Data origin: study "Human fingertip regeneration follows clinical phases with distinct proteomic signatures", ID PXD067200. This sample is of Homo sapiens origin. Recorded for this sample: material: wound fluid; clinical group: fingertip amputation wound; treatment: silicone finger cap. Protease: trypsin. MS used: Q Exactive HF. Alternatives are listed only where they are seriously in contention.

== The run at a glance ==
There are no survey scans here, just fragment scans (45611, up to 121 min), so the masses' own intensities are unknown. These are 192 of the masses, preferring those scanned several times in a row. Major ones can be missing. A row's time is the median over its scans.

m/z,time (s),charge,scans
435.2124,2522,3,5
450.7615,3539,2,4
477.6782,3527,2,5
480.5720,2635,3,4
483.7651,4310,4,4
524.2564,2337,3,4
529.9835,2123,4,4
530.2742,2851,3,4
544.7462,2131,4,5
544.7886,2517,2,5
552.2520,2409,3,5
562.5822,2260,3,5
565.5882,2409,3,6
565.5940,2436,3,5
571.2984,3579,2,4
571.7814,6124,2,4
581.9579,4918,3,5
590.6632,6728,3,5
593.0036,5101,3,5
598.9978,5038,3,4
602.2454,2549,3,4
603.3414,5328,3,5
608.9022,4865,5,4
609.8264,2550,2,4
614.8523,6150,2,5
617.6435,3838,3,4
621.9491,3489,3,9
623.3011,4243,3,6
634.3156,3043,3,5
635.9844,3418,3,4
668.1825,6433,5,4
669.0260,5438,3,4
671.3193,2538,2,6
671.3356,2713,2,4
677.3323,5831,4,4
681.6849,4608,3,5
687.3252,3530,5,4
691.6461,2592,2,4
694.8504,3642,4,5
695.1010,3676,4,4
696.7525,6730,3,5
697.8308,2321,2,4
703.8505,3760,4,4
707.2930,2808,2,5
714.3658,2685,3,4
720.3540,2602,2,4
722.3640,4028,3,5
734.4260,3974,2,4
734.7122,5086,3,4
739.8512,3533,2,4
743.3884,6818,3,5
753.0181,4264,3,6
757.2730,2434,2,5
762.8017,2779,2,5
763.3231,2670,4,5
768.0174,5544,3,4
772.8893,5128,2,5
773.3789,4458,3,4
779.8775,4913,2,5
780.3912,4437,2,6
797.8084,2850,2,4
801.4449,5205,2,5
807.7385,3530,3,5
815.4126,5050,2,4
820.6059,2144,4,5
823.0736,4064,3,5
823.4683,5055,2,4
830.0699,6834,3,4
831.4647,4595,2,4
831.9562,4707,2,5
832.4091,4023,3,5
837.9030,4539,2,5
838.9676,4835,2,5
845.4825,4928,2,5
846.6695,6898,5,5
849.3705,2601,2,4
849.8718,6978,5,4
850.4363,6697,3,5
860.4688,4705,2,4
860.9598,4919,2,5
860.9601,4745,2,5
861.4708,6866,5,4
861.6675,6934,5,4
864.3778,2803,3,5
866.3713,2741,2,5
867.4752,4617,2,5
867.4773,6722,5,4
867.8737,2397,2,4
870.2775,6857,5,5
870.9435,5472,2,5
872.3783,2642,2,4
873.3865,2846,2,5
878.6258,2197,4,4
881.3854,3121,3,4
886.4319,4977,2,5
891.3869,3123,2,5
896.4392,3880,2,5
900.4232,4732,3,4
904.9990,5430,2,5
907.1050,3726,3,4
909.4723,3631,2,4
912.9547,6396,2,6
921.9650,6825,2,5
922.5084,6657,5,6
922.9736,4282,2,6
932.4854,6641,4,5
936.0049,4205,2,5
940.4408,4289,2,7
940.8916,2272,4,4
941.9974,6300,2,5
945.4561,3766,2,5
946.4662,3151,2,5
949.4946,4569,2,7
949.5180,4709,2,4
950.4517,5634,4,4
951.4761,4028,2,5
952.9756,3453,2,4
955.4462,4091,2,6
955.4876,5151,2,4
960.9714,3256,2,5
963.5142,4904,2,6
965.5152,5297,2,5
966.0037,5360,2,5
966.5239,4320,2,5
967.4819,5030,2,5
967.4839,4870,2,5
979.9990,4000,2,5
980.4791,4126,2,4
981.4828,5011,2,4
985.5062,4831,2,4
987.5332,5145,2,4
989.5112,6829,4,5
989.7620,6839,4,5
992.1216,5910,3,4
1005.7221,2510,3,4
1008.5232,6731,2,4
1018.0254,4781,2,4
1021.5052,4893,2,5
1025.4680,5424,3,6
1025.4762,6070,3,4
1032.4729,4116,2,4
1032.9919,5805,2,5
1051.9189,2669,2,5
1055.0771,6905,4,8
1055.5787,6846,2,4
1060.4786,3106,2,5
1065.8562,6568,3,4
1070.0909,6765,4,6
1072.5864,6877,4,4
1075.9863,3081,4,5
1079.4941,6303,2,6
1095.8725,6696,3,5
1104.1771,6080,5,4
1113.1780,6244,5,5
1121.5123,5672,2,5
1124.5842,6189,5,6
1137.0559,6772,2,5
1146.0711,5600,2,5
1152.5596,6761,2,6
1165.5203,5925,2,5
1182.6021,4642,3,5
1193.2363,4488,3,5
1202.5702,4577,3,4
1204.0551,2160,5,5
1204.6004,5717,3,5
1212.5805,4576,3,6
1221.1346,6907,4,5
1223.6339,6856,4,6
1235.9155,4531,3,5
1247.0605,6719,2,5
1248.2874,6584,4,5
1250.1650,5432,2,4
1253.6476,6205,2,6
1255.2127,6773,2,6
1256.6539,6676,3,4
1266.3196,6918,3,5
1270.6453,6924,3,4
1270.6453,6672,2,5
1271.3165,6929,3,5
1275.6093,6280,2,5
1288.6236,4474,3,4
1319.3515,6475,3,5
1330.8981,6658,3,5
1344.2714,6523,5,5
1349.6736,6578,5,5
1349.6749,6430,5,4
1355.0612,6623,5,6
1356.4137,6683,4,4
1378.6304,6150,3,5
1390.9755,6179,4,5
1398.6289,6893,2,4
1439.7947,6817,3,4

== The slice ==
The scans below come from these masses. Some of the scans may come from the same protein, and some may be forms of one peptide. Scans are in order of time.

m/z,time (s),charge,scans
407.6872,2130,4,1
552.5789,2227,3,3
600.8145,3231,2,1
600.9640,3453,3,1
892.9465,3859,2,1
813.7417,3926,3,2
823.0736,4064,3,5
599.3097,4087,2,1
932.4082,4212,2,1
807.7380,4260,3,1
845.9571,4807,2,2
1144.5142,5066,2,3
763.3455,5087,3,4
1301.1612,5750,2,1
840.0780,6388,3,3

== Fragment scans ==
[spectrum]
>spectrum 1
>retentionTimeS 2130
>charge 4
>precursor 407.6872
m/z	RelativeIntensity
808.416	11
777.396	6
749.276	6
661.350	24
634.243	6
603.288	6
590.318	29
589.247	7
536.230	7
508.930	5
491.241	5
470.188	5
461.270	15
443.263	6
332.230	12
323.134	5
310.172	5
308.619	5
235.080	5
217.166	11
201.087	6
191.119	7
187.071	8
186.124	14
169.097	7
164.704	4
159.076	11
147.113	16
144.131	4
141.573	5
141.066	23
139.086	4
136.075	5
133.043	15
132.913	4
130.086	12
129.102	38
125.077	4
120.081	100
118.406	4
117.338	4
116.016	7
Proposed sequence: ADDKETC[Carbamidomethyl]FAEEGKK (prob. 99%)
From: Albumin (ALB, P02768)
Peak annotations: {"120.081": "immonium F", "129.102": "y1-H2O", "130.086": "y1-NH3", "133.043": "immonium C(cam)", "147.113": "y1", "159.076": "a2", "186.124": "internal GK", "187.071": "b2", "201.087": "internal AE", "332.230": "y3", "443.263": "y4-H2O", "461.270": "y4", "590.318": "y5", "661.350": "y6", "808.416": "y7"}

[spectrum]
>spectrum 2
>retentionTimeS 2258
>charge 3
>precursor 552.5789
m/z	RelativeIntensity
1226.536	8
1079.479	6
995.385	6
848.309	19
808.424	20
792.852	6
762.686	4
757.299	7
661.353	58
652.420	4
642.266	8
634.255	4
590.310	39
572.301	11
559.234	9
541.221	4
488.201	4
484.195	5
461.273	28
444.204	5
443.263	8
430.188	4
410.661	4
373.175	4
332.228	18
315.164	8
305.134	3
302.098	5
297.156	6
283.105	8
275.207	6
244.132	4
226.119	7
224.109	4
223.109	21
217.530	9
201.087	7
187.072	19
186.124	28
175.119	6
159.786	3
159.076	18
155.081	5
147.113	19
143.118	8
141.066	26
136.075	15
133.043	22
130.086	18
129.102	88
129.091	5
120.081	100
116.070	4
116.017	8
Relative to scan 1, this peptide measures about 28.00 Da heavier. Recurring here: that scan's b2, y1, y3, y4, y5, y6 and y7.
Proposed sequence: ADDKET[Formyl]C[Carbamidomethyl]FAEEGKK (prob. 90%)
From: Albumin (ALB, P02768)
Peak annotations: {"120.081": "immonium F", "129.102": "y1-H2O", "130.086": "y1-NH3", "133.043": "immonium C(cam)", "147.113": "y1", "159.076": "a2", "186.124": "internal GK", "187.072": "b2", "201.087": "internal AE", "275.207": "y2", "297.156": "internal EGK-H2O", "302.098": "b3", "315.164": "internal EGK", "332.228": "y3", "373.175": "internal DKE", "430.188": "b4", "443.263": "y4-H2O", "461.273": "y4", "488.201": "internal DDKE", "541.221": "b5-H2O", "559.234": "b5", "572.301": "y5-H2O", "590.310": "y5", "661.353": "y6", "792.852": "y13++", "808.424": "y7", "848.309": "b7", "995.385": "b8", "1079.479": "y9-H2O", "1226.536": "y10"}

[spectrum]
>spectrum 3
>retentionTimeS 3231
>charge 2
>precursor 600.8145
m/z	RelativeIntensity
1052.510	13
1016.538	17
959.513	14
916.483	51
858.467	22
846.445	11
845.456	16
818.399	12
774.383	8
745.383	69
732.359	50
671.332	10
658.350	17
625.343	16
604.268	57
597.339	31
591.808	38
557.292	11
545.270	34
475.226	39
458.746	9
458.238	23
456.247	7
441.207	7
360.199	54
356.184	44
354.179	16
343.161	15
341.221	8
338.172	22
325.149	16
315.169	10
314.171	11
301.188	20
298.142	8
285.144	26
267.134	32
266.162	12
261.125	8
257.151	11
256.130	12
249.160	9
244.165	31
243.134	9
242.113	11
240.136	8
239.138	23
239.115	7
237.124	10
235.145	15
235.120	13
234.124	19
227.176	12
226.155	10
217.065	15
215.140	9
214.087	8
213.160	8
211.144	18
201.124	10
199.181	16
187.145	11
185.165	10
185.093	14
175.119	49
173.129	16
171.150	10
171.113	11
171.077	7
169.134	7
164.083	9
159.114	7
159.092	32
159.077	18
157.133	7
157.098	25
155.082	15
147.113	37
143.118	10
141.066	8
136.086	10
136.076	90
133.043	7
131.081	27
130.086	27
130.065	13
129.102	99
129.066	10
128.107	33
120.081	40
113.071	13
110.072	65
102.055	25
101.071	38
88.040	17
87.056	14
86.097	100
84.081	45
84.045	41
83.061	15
Proposed sequence: SPGTLSLSPGER (prob. 99%)
From: Immunoglobulin kappa variable 3-20 (IGKV3-20, P01619)
Peak annotations: {"84.045": "immonium E-H2O", "86.097": "immonium L/I", "102.055": "immonium E", "157.098": "a2", "175.119": "y1", "185.093": "b2", "242.113": "b3", "256.130": "internal PGT", "315.169": "a4", "325.149": "b4-H2O", "343.161": "b4", "441.207": "y4-NH3", "456.247": "b5", "458.238": "y4", "545.270": "y5", "557.292": "y11++", "591.808": "p-H2O++", "658.350": "y6", "745.383": "y7", "858.467": "y8", "959.513": "y9", "1016.538": "y10"}

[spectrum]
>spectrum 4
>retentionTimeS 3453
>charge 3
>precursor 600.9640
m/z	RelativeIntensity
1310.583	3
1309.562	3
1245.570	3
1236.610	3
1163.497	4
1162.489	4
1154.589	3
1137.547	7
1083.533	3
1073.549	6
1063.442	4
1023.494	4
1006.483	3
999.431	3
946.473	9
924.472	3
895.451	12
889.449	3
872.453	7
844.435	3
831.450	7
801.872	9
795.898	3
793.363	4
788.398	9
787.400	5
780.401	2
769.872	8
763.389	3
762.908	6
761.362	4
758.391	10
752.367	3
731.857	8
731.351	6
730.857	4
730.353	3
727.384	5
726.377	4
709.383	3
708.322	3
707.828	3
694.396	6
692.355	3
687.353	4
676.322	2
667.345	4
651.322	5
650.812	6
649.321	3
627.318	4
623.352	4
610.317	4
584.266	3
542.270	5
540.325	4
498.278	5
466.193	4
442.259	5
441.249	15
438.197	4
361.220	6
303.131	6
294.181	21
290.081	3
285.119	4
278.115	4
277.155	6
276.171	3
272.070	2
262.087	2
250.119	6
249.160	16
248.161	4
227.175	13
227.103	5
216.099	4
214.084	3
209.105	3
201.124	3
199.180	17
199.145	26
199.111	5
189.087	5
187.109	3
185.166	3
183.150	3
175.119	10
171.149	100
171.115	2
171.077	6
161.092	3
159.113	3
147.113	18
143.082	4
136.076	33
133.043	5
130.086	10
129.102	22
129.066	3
Proposed sequence: VVSTNYNQHAM[Oxidation]VFFK (prob. 99%)
From: Neutrophil gelatinase-associated lipocalin (LCN2, P80188)
Peak annotations: {"129.102": "y1-H2O", "130.086": "y1-NH3", "136.076": "immonium Y", "147.113": "y1", "159.113": "internal VS-CO", "161.092": "internal ST-CO", "171.077": "internal ST-H2O", "171.149": "a2", "187.109": "internal VS", "189.087": "internal ST", "199.145": "b2", "209.105": "internal HA", "216.099": "internal TN", "250.119": "internal NY-CO", "276.171": "y2-H2O", "277.155": "y2-NH3", "278.115": "internal NY", "285.119": "internal STN-H2O", "294.181": "y2", "303.131": "internal STN", "441.249": "y3", "466.193": "internal STNY", "623.352": "y5-CH4SO", "650.812": "y10++", "687.353": "y5", "694.396": "y6-CH4SO", "707.828": "y11++", "758.391": "y6", "769.872": "y13-CH4SO++", "793.363": "y13-NH3++", "801.872": "y13++", "831.450": "y7-CH4SO", "895.451": "y7", "1006.483": "y8-NH3", "1073.549": "y9-CH4SO", "1137.547": "y9", "1236.610": "y10-CH4SO"}

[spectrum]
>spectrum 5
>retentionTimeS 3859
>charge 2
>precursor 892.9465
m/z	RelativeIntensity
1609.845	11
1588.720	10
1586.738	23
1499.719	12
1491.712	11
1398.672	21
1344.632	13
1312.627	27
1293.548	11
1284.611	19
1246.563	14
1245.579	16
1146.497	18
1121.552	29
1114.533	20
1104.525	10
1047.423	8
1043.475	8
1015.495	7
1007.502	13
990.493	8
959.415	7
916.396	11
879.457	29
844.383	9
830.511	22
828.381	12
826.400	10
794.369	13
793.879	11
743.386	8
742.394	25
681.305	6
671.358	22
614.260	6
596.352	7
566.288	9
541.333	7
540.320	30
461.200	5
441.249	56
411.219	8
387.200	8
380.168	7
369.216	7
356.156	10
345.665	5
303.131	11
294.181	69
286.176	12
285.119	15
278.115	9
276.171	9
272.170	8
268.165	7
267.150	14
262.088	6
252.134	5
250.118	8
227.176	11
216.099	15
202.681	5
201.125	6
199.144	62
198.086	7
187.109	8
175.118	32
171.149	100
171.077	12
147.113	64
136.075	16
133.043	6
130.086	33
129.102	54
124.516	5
Against scan 4, this peptide measures about 15.99 Da lighter. The peaks in common include that scan's b2, y1, y2 and y3. Shifted by that mass, divided by the ion's charge: scan 4's y5 to 671.358, y6 to 742.394, y7 to 879.457, y9 to 1121.552, y13++ to 793.879.
Proposed sequence: VVSTNYNQHAMVFFK (prob. 99%)
From: Neutrophil gelatinase-associated lipocalin (LCN2, P80188)
Peak annotations: {"129.102": "y1-H2O", "130.086": "y1-NH3", "136.075": "immonium Y", "147.113": "y1", "171.149": "a2", "187.109": "internal VS", "198.086": "internal TN-H2O", "199.144": "b2", "216.099": "internal TN", "250.118": "internal NY-CO", "268.165": "b3-H2O", "276.171": "y2-H2O", "278.115": "internal NY", "285.119": "internal STN-H2O", "286.176": "b3", "294.181": "y2", "303.131": "internal STN", "369.216": "b4-H2O", "380.168": "internal NQH", "441.249": "y3", "540.320": "y4", "671.358": "y5", "742.394": "y6", "793.879": "y13++", "879.457": "y7", "990.493": "y8-NH3", "1007.502": "y8", "1015.495": "a9", "1043.475": "b9", "1104.525": "y9-NH3", "1114.533": "b10", "1121.552": "y9", "1245.579": "b11", "1284.611": "y10", "1344.632": "b12", "1398.672": "y11", "1491.712": "b13", "1499.719": "y12", "1586.738": "y13"}

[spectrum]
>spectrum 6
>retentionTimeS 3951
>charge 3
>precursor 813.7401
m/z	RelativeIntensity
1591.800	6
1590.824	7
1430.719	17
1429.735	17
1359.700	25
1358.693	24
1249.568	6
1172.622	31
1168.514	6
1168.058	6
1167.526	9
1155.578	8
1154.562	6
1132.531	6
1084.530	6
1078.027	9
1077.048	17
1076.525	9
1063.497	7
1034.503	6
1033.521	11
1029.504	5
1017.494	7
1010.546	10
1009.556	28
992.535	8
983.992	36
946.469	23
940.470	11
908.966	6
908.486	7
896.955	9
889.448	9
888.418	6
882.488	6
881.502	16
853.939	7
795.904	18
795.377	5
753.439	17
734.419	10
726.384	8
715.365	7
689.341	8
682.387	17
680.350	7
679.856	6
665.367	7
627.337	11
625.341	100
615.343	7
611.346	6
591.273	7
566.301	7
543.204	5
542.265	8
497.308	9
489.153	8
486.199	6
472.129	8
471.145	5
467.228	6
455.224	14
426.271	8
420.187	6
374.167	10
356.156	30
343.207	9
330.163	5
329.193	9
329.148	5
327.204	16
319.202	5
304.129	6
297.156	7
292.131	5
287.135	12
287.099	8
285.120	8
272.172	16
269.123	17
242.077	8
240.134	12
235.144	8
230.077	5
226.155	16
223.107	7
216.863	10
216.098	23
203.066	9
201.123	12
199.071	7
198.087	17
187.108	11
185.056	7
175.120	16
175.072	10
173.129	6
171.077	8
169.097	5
Proposed sequence: ASQSVSSSYLAWYQQKPGQAPR (prob. 99%)
From: Immunoglobulin kappa variable 3-20 (IGKV3-20, P01619)
Peak annotations: {"169.097": "internal AP", "175.072": "internal SS", "175.120": "y1", "187.108": "internal SV", "198.087": "internal SQ-H2O", "216.098": "internal SQ", "226.155": "internal KP", "269.123": "b3-H2O", "272.172": "y2", "287.135": "b3", "292.131": "internal YQ", "297.156": "internal QAP", "343.207": "y3", "356.156": "b4-H2O", "374.167": "b4", "420.187": "internal YQQ", "455.224": "b5-H2O", "542.265": "b6-H2O", "625.341": "y6", "679.856": "y11++", "715.365": "y12++", "753.439": "y7", "881.502": "y8", "896.955": "y15++", "940.470": "y16++", "983.992": "y17++", "992.535": "y9-NH3", "1009.556": "y9", "1033.521": "y18++", "1063.497": "b11-H2O", "1077.048": "y19++", "1084.530": "b20++", "1155.578": "y10-NH3", "1172.622": "y10", "1249.568": "b12-H2O", "1358.693": "y11", "1359.700": "y11 isotope", "1429.735": "y12"}

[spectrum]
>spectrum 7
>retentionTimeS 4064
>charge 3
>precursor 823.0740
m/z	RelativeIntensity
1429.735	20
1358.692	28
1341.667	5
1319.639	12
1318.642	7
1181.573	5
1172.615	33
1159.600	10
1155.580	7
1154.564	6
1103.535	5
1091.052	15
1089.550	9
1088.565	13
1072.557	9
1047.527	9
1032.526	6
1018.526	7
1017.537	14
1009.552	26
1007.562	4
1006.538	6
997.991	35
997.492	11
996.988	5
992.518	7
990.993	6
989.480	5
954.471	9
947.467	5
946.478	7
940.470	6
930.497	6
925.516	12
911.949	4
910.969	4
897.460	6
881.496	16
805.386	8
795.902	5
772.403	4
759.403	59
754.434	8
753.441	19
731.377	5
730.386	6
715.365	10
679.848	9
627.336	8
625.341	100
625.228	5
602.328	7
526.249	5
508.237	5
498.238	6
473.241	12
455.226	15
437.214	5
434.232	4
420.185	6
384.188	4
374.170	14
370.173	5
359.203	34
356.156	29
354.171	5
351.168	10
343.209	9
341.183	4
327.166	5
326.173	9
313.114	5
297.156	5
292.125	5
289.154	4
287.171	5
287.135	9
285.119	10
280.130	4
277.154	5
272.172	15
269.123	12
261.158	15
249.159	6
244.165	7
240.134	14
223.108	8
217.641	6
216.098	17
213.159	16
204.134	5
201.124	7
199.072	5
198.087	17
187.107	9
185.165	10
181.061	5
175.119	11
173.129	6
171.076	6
Compared with scan 6, the neutral mass is about 28.00 Da heavier. Shared peaks include that scan's y7, y8, y9, y10, y11, y11++, y12 and y12++. Moved by the same mass, divided by the ion's charge: scan 6's y15++ to 910.969, y16++ to 954.471, y17++ to 997.991, y18++ to 1047.527, y19++ to 1091.052.
Proposed sequence: ASQSVSSS[Formyl]YLAWYQQKPGQAPR (prob. 55%); alternatively ASQSVSS[Formyl]SYLAWYQQKPGQAPR (prob. 20%); alternatively ASQSVS[Formyl]SSYLAWYQQKPGQAPR (prob. 10%); alternatively something unlisted (prob. 15%)
The peaks do not settle the modification site.
From: Immunoglobulin kappa variable 3-20 (IGKV3-20, P01619)
Peak annotations for the leading candidate: {"175.119": "y1", "187.107": "internal SV", "198.087": "internal SQ-H2O", "216.098": "internal SQ", "249.159": "internal YL-CO", "269.123": "b3-H2O", "272.172": "y2", "277.154": "internal YL", "287.135": "b3", "297.156": "internal QAP", "343.209": "y3", "356.156": "b4-H2O", "374.170": "b4", "420.185": "internal YQQ", "455.226": "b5-H2O", "473.241": "b5", "625.341": "y6", "679.848": "y11++", "715.365": "y12++", "753.441": "y7", "881.496": "y8", "910.969": "y15++", "954.471": "y16++", "989.480": "y17-NH3++", "992.518": "y9-NH3", "997.991": "y17++", "1009.552": "y9", "1047.527": "y18++", "1091.052": "y19++", "1155.580": "y10-NH3", "1172.615": "y10", "1341.667": "y11-NH3", "1358.692": "y11", "1429.735": "y12"}

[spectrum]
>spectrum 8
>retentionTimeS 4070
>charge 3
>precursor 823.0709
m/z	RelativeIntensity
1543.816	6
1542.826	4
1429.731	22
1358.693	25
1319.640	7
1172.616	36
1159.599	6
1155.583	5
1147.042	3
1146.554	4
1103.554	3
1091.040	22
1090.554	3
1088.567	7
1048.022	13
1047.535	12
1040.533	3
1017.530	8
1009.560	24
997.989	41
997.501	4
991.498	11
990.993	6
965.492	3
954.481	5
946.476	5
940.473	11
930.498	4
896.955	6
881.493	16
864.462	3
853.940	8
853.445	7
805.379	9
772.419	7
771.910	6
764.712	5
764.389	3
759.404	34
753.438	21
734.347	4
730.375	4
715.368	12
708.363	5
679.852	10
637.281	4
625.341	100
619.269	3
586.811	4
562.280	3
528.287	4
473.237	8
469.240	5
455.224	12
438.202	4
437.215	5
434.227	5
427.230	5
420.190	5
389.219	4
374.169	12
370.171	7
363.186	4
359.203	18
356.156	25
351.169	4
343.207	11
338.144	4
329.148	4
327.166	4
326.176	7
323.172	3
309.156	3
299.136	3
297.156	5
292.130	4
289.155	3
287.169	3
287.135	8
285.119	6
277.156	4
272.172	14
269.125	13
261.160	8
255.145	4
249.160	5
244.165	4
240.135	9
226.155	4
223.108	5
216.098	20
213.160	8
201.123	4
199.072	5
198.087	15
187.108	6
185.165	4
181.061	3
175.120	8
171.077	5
Against scan 6, this peptide measures about 27.99 Da heavier. Recurring here: scan 6's y9, y10, y11, y11++, y12, y12++, y15++ and y16++. Shifted by that mass, divided by the ion's charge: scan 6's y17++ to 997.989, y18++ to 1047.535, y19++ to 1091.040.
Proposed sequence: ASQSVS[Formyl]SSYLAWYQQKPGQAPR (prob. 60%); alternatively ASQSVSS[Formyl]SYLAWYQQKPGQAPR (prob. 30%); alternatively something unlisted (prob. 10%)
The peaks do not settle the modification site.
From: Immunoglobulin kappa variable 3-20 (IGKV3-20, P01619)
Peak annotations for the leading candidate: {"175.120": "y1", "187.108": "internal SV", "198.087": "internal SQ-H2O", "216.098": "internal SQ", "226.155": "internal KP", "249.160": "internal YL-CO", "255.145": "y2-NH3", "269.125": "b3-H2O", "272.172": "y2", "277.156": "internal YL", "287.135": "b3", "292.130": "internal YQ", "297.156": "internal QAP", "326.176": "y3-NH3", "343.207": "y3", "356.156": "b4-H2O", "374.169": "b4", "420.190": "internal YQQ", "455.224": "b5-H2O", "473.237": "b5", "528.287": "y5", "586.811": "y10++", "625.341": "y6", "679.852": "y11++", "715.368": "y12++", "753.438": "y7", "771.910": "y13++", "772.419": "y13++ isotope", "853.445": "y14++", "853.940": "y14++ isotope", "864.462": "y8-NH3", "881.493": "y8", "896.955": "y15++", "940.473": "y16++", "997.989": "y17++", "1009.560": "y9", "1047.535": "y18++", "1091.040": "y19++", "1146.554": "y20-NH3++", "1147.042": "b21++", "1155.583": "y10-NH3", "1172.616": "y10", "1358.693": "y11", "1429.731": "y12", "1542.826": "y13", "1543.816": "y13 isotope"}

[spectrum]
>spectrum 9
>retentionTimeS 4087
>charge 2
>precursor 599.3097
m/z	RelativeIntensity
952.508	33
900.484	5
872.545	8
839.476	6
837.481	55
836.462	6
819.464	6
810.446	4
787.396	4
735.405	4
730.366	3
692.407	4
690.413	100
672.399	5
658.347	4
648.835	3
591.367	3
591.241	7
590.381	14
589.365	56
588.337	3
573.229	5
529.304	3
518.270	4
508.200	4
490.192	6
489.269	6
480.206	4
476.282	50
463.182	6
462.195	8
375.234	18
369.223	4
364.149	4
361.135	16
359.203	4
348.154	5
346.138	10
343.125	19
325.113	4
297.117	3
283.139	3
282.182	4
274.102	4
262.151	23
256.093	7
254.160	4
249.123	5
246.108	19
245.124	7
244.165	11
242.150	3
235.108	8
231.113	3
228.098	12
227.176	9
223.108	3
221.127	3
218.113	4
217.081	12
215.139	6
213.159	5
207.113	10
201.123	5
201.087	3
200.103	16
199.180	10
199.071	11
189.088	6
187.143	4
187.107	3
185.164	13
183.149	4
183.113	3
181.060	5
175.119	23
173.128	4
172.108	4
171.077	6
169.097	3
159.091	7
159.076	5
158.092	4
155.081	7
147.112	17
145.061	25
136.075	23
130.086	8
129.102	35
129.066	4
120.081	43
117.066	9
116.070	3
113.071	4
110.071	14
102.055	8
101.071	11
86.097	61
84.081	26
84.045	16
Proposed sequence: SGTDFTLTISR (prob. 99%)
From: Immunoglobulin kappa variable 3-20 (IGKV3-20, P01619) (or a close relative)
Peak annotations: {"86.097": "immonium L/I", "117.066": "a2", "120.081": "immonium F", "145.061": "b2", "158.092": "y1-NH3", "159.076": "internal GT", "173.128": "internal IS-CO", "175.119": "y1", "183.113": "internal IS-H2O", "187.143": "internal TL-CO", "189.088": "internal TD-CO", "199.071": "internal TD-H2O", "201.123": "internal IS", "215.139": "internal TL", "217.081": "internal TD", "218.113": "a3", "221.127": "internal FT-CO", "228.098": "b3-H2O", "231.113": "internal FT-H2O", "245.124": "y2-NH3", "246.108": "b3", "249.123": "internal FT", "256.093": "internal GTD-H2O", "262.151": "y2", "274.102": "internal GTD", "343.125": "b4-H2O", "346.138": "internal TDF-H2O", "361.135": "b4", "364.149": "internal TDF", "375.234": "y3", "476.282": "y4", "480.206": "a5", "490.192": "b5-H2O", "508.200": "b5", "589.365": "y5", "591.241": "b6-H2O", "672.399": "y6-H2O", "690.413": "y6", "819.464": "y7-H2O", "837.481": "y7", "952.508": "y8"}

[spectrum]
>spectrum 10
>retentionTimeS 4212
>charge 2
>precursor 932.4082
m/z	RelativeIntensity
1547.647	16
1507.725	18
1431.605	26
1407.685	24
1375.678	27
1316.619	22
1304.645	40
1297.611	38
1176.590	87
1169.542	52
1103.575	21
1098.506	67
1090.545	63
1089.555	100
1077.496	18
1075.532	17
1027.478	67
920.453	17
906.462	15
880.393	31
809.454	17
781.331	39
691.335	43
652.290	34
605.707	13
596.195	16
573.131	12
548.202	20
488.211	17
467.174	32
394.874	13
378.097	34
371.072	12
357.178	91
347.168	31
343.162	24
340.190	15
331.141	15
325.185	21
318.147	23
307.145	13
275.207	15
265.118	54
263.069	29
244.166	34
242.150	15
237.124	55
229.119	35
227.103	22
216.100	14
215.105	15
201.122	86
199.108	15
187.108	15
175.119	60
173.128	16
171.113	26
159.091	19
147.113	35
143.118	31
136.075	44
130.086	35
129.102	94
Proposed sequence: AVM[Oxidation]DDFAAFVEK[Carbamidomethyl]C[Carbamidomethyl]C[Carbamidomethyl]K (prob. 75%); alternatively something unlisted (prob. 25%)
From: Albumin (ALB, P02768), if the peptide is right
Peak annotations: {"129.102": "y1-H2O", "130.086": "y1-NH3", "143.118": "a2", "147.113": "y1", "171.113": "b2", "307.145": "y2", "318.147": "b3", "378.097": "internal M[Oxidation]DD", "467.174": "y3", "548.202": "b5", "652.290": "y4", "781.331": "y5", "880.393": "y6", "1027.478": "y7", "1098.506": "y8", "1169.542": "y9", "1316.619": "y10"}

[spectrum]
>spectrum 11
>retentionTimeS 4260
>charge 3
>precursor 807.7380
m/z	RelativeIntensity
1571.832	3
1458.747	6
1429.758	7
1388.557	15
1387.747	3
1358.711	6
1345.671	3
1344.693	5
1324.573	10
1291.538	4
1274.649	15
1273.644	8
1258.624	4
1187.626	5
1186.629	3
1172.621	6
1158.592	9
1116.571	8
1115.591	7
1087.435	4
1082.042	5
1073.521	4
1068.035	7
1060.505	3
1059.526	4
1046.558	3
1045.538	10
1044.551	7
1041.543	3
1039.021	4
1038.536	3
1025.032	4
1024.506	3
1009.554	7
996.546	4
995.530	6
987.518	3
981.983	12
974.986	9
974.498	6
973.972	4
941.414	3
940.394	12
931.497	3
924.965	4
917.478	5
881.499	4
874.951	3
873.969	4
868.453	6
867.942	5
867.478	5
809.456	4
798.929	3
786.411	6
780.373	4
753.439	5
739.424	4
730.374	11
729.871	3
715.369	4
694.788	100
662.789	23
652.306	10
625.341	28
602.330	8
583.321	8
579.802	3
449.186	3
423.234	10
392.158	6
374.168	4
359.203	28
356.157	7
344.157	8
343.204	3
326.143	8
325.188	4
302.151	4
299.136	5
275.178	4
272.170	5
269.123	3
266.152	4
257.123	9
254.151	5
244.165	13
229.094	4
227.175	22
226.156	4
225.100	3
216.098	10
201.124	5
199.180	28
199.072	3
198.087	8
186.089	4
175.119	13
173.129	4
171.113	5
Proposed sequence: ASQSVS[Dehydrated]SSYLAWYQQKPGQAPR (prob. 30%); alternatively ASQSVSS[Dehydrated]SYLAWYQQKPGQAPR (prob. 30%); alternatively ASQSVSSS[Dehydrated]YLAWYQQKPGQAPR (prob. 30%)
The peaks do not settle the modification site.
From: Immunoglobulin kappa variable 3-20 (IGKV3-20, P01619)
Peak annotations for the leading candidate: {"175.119": "y1", "269.123": "b3-H2O", "272.170": "y2", "343.204": "y3", "356.157": "b4-H2O", "374.168": "b4", "625.341": "y6", "715.369": "y12++", "753.439": "y7", "881.499": "y8", "974.986": "y17++", "1009.554": "y9", "1024.506": "y18++", "1059.526": "y19-NH3++", "1068.035": "y19++", "1172.621": "y10", "1358.711": "y11", "1429.758": "y12"}

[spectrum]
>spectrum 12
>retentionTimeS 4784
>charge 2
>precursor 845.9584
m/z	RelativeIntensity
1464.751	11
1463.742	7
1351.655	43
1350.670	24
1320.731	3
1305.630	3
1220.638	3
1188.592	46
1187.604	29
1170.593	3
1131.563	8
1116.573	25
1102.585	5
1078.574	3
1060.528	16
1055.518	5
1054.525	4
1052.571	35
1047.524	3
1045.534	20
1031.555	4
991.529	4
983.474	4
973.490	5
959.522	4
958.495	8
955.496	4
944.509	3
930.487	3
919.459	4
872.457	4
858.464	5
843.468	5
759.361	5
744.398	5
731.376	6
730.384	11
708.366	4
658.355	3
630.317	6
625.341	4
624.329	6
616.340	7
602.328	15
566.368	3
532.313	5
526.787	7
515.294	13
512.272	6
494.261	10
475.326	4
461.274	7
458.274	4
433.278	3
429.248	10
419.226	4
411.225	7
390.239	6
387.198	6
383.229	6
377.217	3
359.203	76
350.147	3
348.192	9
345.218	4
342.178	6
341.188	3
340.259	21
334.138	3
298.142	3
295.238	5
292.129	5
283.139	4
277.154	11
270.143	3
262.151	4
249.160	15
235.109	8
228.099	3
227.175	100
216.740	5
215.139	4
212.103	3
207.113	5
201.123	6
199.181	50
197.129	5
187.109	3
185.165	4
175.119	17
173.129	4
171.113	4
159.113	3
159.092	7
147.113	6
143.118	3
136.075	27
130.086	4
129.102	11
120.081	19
Proposed sequence: LLIYGASSR[Deamidated]ATGIPDR (prob. 90%)
From: Immunoglobulin kappa variable 3-20 (IGKV3-20, P01619)
Peak annotations: {"136.075": "immonium Y", "175.119": "y1", "199.181": "a2", "227.175": "b2", "292.129": "internal YGA", "340.259": "b3", "387.198": "y3", "390.239": "internal LIY", "658.355": "y6", "944.509": "b9-H2O", "955.496": "y9-H2O", "973.490": "y9", "1060.528": "y10", "1131.563": "y11", "1170.593": "y12-H2O", "1188.592": "y12", "1351.655": "y13", "1464.751": "y14"}

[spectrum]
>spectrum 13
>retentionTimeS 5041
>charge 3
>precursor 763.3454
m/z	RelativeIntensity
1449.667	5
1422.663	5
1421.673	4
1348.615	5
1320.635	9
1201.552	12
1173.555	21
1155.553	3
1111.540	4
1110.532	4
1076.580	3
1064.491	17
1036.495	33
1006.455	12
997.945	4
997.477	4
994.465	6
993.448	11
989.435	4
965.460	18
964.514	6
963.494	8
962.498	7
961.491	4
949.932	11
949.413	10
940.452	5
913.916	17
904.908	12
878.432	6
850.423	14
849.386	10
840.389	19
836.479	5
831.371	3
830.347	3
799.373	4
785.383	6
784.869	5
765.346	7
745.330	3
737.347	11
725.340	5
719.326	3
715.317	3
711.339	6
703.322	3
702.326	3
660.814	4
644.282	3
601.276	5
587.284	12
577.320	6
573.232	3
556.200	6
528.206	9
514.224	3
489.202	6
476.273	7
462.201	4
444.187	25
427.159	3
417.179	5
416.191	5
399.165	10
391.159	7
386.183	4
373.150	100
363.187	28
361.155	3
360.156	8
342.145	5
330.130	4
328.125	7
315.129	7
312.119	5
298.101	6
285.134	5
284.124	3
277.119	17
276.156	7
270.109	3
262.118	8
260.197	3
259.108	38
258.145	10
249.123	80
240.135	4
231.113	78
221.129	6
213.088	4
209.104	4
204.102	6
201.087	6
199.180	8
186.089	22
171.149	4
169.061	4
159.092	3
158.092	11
Proposed sequence: EFNAET[Formyl]FTFHADIC[Carbamidomethyl]TLSEK (prob. 80%); alternatively EFNAETFT[Formyl]FHADIC[Carbamidomethyl]TLSEK (prob. 10%)
The peaks do not settle the modification site.
From: Albumin (ALB, P02768)
Peak annotations for the leading candidate: {"201.087": "internal AE", "209.104": "internal HA", "249.123": "a2", "258.145": "y2-H2O", "259.108": "b2-H2O", "262.118": "internal FN", "276.156": "y2", "277.119": "b2", "285.134": "internal FH", "312.119": "internal AET[Formyl]-H2O", "315.129": "internal NAE", "330.130": "internal AET[Formyl]", "363.187": "y3", "373.150": "b3-H2O", "386.183": "internal TFH", "391.159": "b3", "444.187": "b4-H2O", "462.201": "b4", "476.273": "y4", "573.232": "b5-H2O", "577.320": "y5", "587.284": "y10++", "660.814": "y11++", "702.326": "y12-H2O++", "711.339": "y12++", "719.326": "y6-H2O", "737.347": "y6", "784.869": "y13++", "840.389": "y14-H2O++", "849.386": "y14++", "850.423": "y7", "904.908": "y15-H2O++", "913.916": "y15++", "965.460": "y8", "997.945": "b17-H2O++", "1006.455": "y17++", "1036.495": "y9", "1155.553": "y10-H2O", "1173.555": "y10", "1320.635": "y11", "1421.673": "y12"}

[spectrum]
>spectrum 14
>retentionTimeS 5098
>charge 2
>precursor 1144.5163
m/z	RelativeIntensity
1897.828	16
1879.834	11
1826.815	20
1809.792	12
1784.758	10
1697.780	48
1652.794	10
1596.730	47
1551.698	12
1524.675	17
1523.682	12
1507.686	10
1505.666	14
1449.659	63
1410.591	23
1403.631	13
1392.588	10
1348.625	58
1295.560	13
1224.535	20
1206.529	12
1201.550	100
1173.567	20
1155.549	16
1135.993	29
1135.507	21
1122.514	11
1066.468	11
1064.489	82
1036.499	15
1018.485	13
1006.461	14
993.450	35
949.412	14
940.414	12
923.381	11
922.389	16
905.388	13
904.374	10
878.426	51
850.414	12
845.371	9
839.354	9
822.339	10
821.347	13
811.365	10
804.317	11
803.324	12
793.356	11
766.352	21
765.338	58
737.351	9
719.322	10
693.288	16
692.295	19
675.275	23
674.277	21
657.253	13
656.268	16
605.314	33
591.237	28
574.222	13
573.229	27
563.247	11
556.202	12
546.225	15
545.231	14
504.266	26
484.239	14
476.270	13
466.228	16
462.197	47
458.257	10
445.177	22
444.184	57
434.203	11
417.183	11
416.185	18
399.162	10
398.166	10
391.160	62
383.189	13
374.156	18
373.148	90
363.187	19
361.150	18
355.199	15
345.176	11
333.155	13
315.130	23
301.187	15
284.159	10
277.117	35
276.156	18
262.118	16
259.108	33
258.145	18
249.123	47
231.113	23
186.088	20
Proposed sequence: EFNAETFTFHADIC[Carbamidomethyl]T[Formyl]LSEK (prob. 85%); alternatively something unlisted (prob. 15%)
From: Albumin (ALB, P02768)
Peak annotations: {"186.088": "internal NA", "249.123": "a2", "258.145": "y2-H2O", "259.108": "b2-H2O", "262.118": "internal FN", "276.156": "y2", "277.117": "b2", "315.130": "internal NAE", "333.155": "internal FNA", "345.176": "y3-H2O", "363.187": "y3", "373.148": "b3-H2O", "391.160": "b3", "434.203": "a4", "444.184": "b4-H2O", "445.177": "b4-NH3", "458.257": "y4-H2O", "462.197": "b4", "476.270": "y4", "563.247": "a5", "573.229": "b5-H2O", "574.222": "b5-NH3", "591.237": "b5", "605.314": "y5", "674.277": "b6-H2O", "692.295": "b6", "765.338": "y6", "811.365": "a7", "821.347": "b7-H2O", "822.339": "b7-NH3", "839.354": "b7", "878.426": "y7", "905.388": "y15-NH3++", "922.389": "b8-H2O", "923.381": "b8-NH3", "940.414": "b8", "993.450": "y8", "1006.461": "y17++", "1064.489": "y9", "1135.507": "p-H2O++", "1135.993": "p-NH3++", "1201.550": "y10", "1206.529": "b10-H2O", "1224.535": "b10", "1295.560": "b11", "1348.625": "y11", "1392.588": "b12-H2O", "1410.591": "b12", "1449.659": "y12", "1505.666": "b13-H2O", "1523.682": "b13", "1524.675": "b13 isotope", "1596.730": "y13", "1697.780": "y14", "1809.792": "y15-NH3", "1826.815": "y15", "1879.834": "y16-H2O", "1897.828": "y16"}

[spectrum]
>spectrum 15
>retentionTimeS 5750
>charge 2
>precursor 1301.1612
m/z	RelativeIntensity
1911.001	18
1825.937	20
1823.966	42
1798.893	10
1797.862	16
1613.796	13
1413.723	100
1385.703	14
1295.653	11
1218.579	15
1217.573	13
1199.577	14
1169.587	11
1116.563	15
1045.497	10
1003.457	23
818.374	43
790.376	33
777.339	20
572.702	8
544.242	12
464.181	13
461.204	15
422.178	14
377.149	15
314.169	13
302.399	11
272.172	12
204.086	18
Proposed sequence: FSPEAASRRGLSTAEMNAVEAIHR with an M+1 precursor (prob. 15%); alternatively AEIDNVKKQC[Carbamidomethyl]ANLQNAIADAEQR with an M+2 precursor (prob. 15%); alternatively something unlisted (prob. 70%)
The fragments do not clearly separate these candidates.
Peak annotations for the leading candidate: {"314.169": "internal EAI", "461.204": "b4", "1169.587": "y10", "1413.723": "b14-H2O", "1911.001": "y17"}

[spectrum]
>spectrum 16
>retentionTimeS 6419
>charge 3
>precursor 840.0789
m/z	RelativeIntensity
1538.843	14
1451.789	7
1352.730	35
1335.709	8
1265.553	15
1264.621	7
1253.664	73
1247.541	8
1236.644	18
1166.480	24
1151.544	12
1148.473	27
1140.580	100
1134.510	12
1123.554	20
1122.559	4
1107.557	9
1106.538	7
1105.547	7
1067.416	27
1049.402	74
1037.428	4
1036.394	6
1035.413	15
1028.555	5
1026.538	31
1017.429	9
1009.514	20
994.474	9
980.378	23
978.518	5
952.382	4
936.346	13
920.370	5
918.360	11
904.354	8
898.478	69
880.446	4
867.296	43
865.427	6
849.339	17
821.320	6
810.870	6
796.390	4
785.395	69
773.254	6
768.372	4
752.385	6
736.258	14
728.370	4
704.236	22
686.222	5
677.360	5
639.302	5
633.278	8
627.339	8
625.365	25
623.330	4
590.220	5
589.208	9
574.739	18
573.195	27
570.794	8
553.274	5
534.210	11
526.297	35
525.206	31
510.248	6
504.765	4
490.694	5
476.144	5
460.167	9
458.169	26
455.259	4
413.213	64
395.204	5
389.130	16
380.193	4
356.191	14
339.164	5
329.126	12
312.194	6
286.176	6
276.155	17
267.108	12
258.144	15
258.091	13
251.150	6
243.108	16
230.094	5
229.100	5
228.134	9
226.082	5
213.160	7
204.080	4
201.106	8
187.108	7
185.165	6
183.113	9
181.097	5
Proposed sequence: PMC[Carbamidomethyl]AEDYLSVVLNQLC[Carbamidomethyl]VLHEK (prob. 60%); alternatively MPC[Carbamidomethyl]AEDYLSVVLNQLC[Carbamidomethyl]VLHEK (prob. 15%); alternatively something unlisted (prob. 25%)
Two adjacent residues could be the other way round.
Peak annotations for the leading candidate: {"185.165": "internal VL-CO", "187.108": "internal SV", "201.106": "a2", "213.160": "internal VL", "228.134": "internal LN", "229.100": "b2", "243.108": "internal NQ", "251.150": "internal LH", "258.144": "y2-H2O", "267.108": "internal HE", "276.155": "y2", "286.176": "internal SVV", "356.191": "internal LNQ", "380.193": "internal LHE", "389.130": "b3", "395.204": "y3-H2O", "413.213": "y3", "455.259": "internal VLNQ", "460.167": "b4", "476.144": "internal C[Carbamidomethyl]AED", "504.765": "y8-H2O++", "510.248": "internal C[Carbamidomethyl]VLH", "526.297": "y4", "570.794": "y9++", "589.208": "b5", "625.365": "y5", "627.339": "y10++", "686.222": "b6-H2O", "704.236": "b6", "768.372": "y6-NH3", "785.395": "y6", "867.296": "b7", "898.478": "y7", "952.382": "a8", "980.378": "b8", "1009.514": "y8-NH3", "1026.538": "y8", "1049.402": "b9-H2O", "1067.416": "b9", "1122.559": "y9-H2O", "1123.554": "y9-NH3", "1140.580": "y9", "1148.473": "b10-H2O", "1166.480": "b10", "1236.644": "y10-NH3", "1247.541": "b11-H2O", "1253.664": "y10", "1265.553": "b11", "1335.709": "y11-NH3", "1352.730": "y11", "1451.789": "y12", "1538.843": "y13"}

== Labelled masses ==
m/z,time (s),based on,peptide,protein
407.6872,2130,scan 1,ADDKETC[Carbamidomethyl]FAEEGKK,ALB
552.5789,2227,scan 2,ADDKET[Formyl]C[Carbamidomethyl]FAEEGKK,ALB
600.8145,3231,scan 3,SPGTLSLSPGER,IGKV3-20
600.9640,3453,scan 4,VVSTNYNQHAM[Oxidation]VFFK,LCN2
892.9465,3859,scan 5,VVSTNYNQHAMVFFK,LCN2
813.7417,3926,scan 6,ASQSVSSSYLAWYQQKPGQAPR,IGKV3-20
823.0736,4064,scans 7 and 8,ASQSVS[Formyl]SSYLAWYQQKPGQAPR (site uncertain),IGKV3-20
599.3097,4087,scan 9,SGTDFTLTISR,IGKV3-20 (or a close relative)
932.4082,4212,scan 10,AVM[Oxidation]DDFAAFVEK[Carbamidomethyl]C[Carbamidomethyl]C[Carbamidomethyl]K (uncertain),"ALB, if the peptide is right"
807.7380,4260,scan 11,ASQSVS[Dehydrated]SSYLAWYQQKPGQAPR (site uncertain),IGKV3-20
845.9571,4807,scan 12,LLIYGASSR[Deamidated]ATGIPDR,IGKV3-20
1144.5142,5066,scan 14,EFNAETFTFHADIC[Carbamidomethyl]T[Formyl]LSEK,ALB
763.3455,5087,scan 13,EFNAET[Formyl]FTFHADIC[Carbamidomethyl]TLSEK (site uncertain),ALB
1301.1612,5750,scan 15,FSPEAASRRGLSTAEMNAVEAIHR with an M+1 precursor (only a guess),-
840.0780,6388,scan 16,PMC[Carbamidomethyl]AEDYLSVVLNQLC[Carbamidomethyl]VLHEK (uncertain),-

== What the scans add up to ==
- Scans 1, 2, 13 and 14: 2 peptides of Albumin (ALB, P02768). These scans cover residues 525-543 and 585-598 of its 609 residues. Scan 10 may belong here too.
- Scans 3, 6, 7, 8, 9, 11 and 12: 4 peptides of Immunoglobulin kappa variable 3-20 (IGKV3-20, P01619). These scans cover residues 27-38, 45-82 and 88-98 of its 116 residues. 1 of the peptides could also come from a close relative.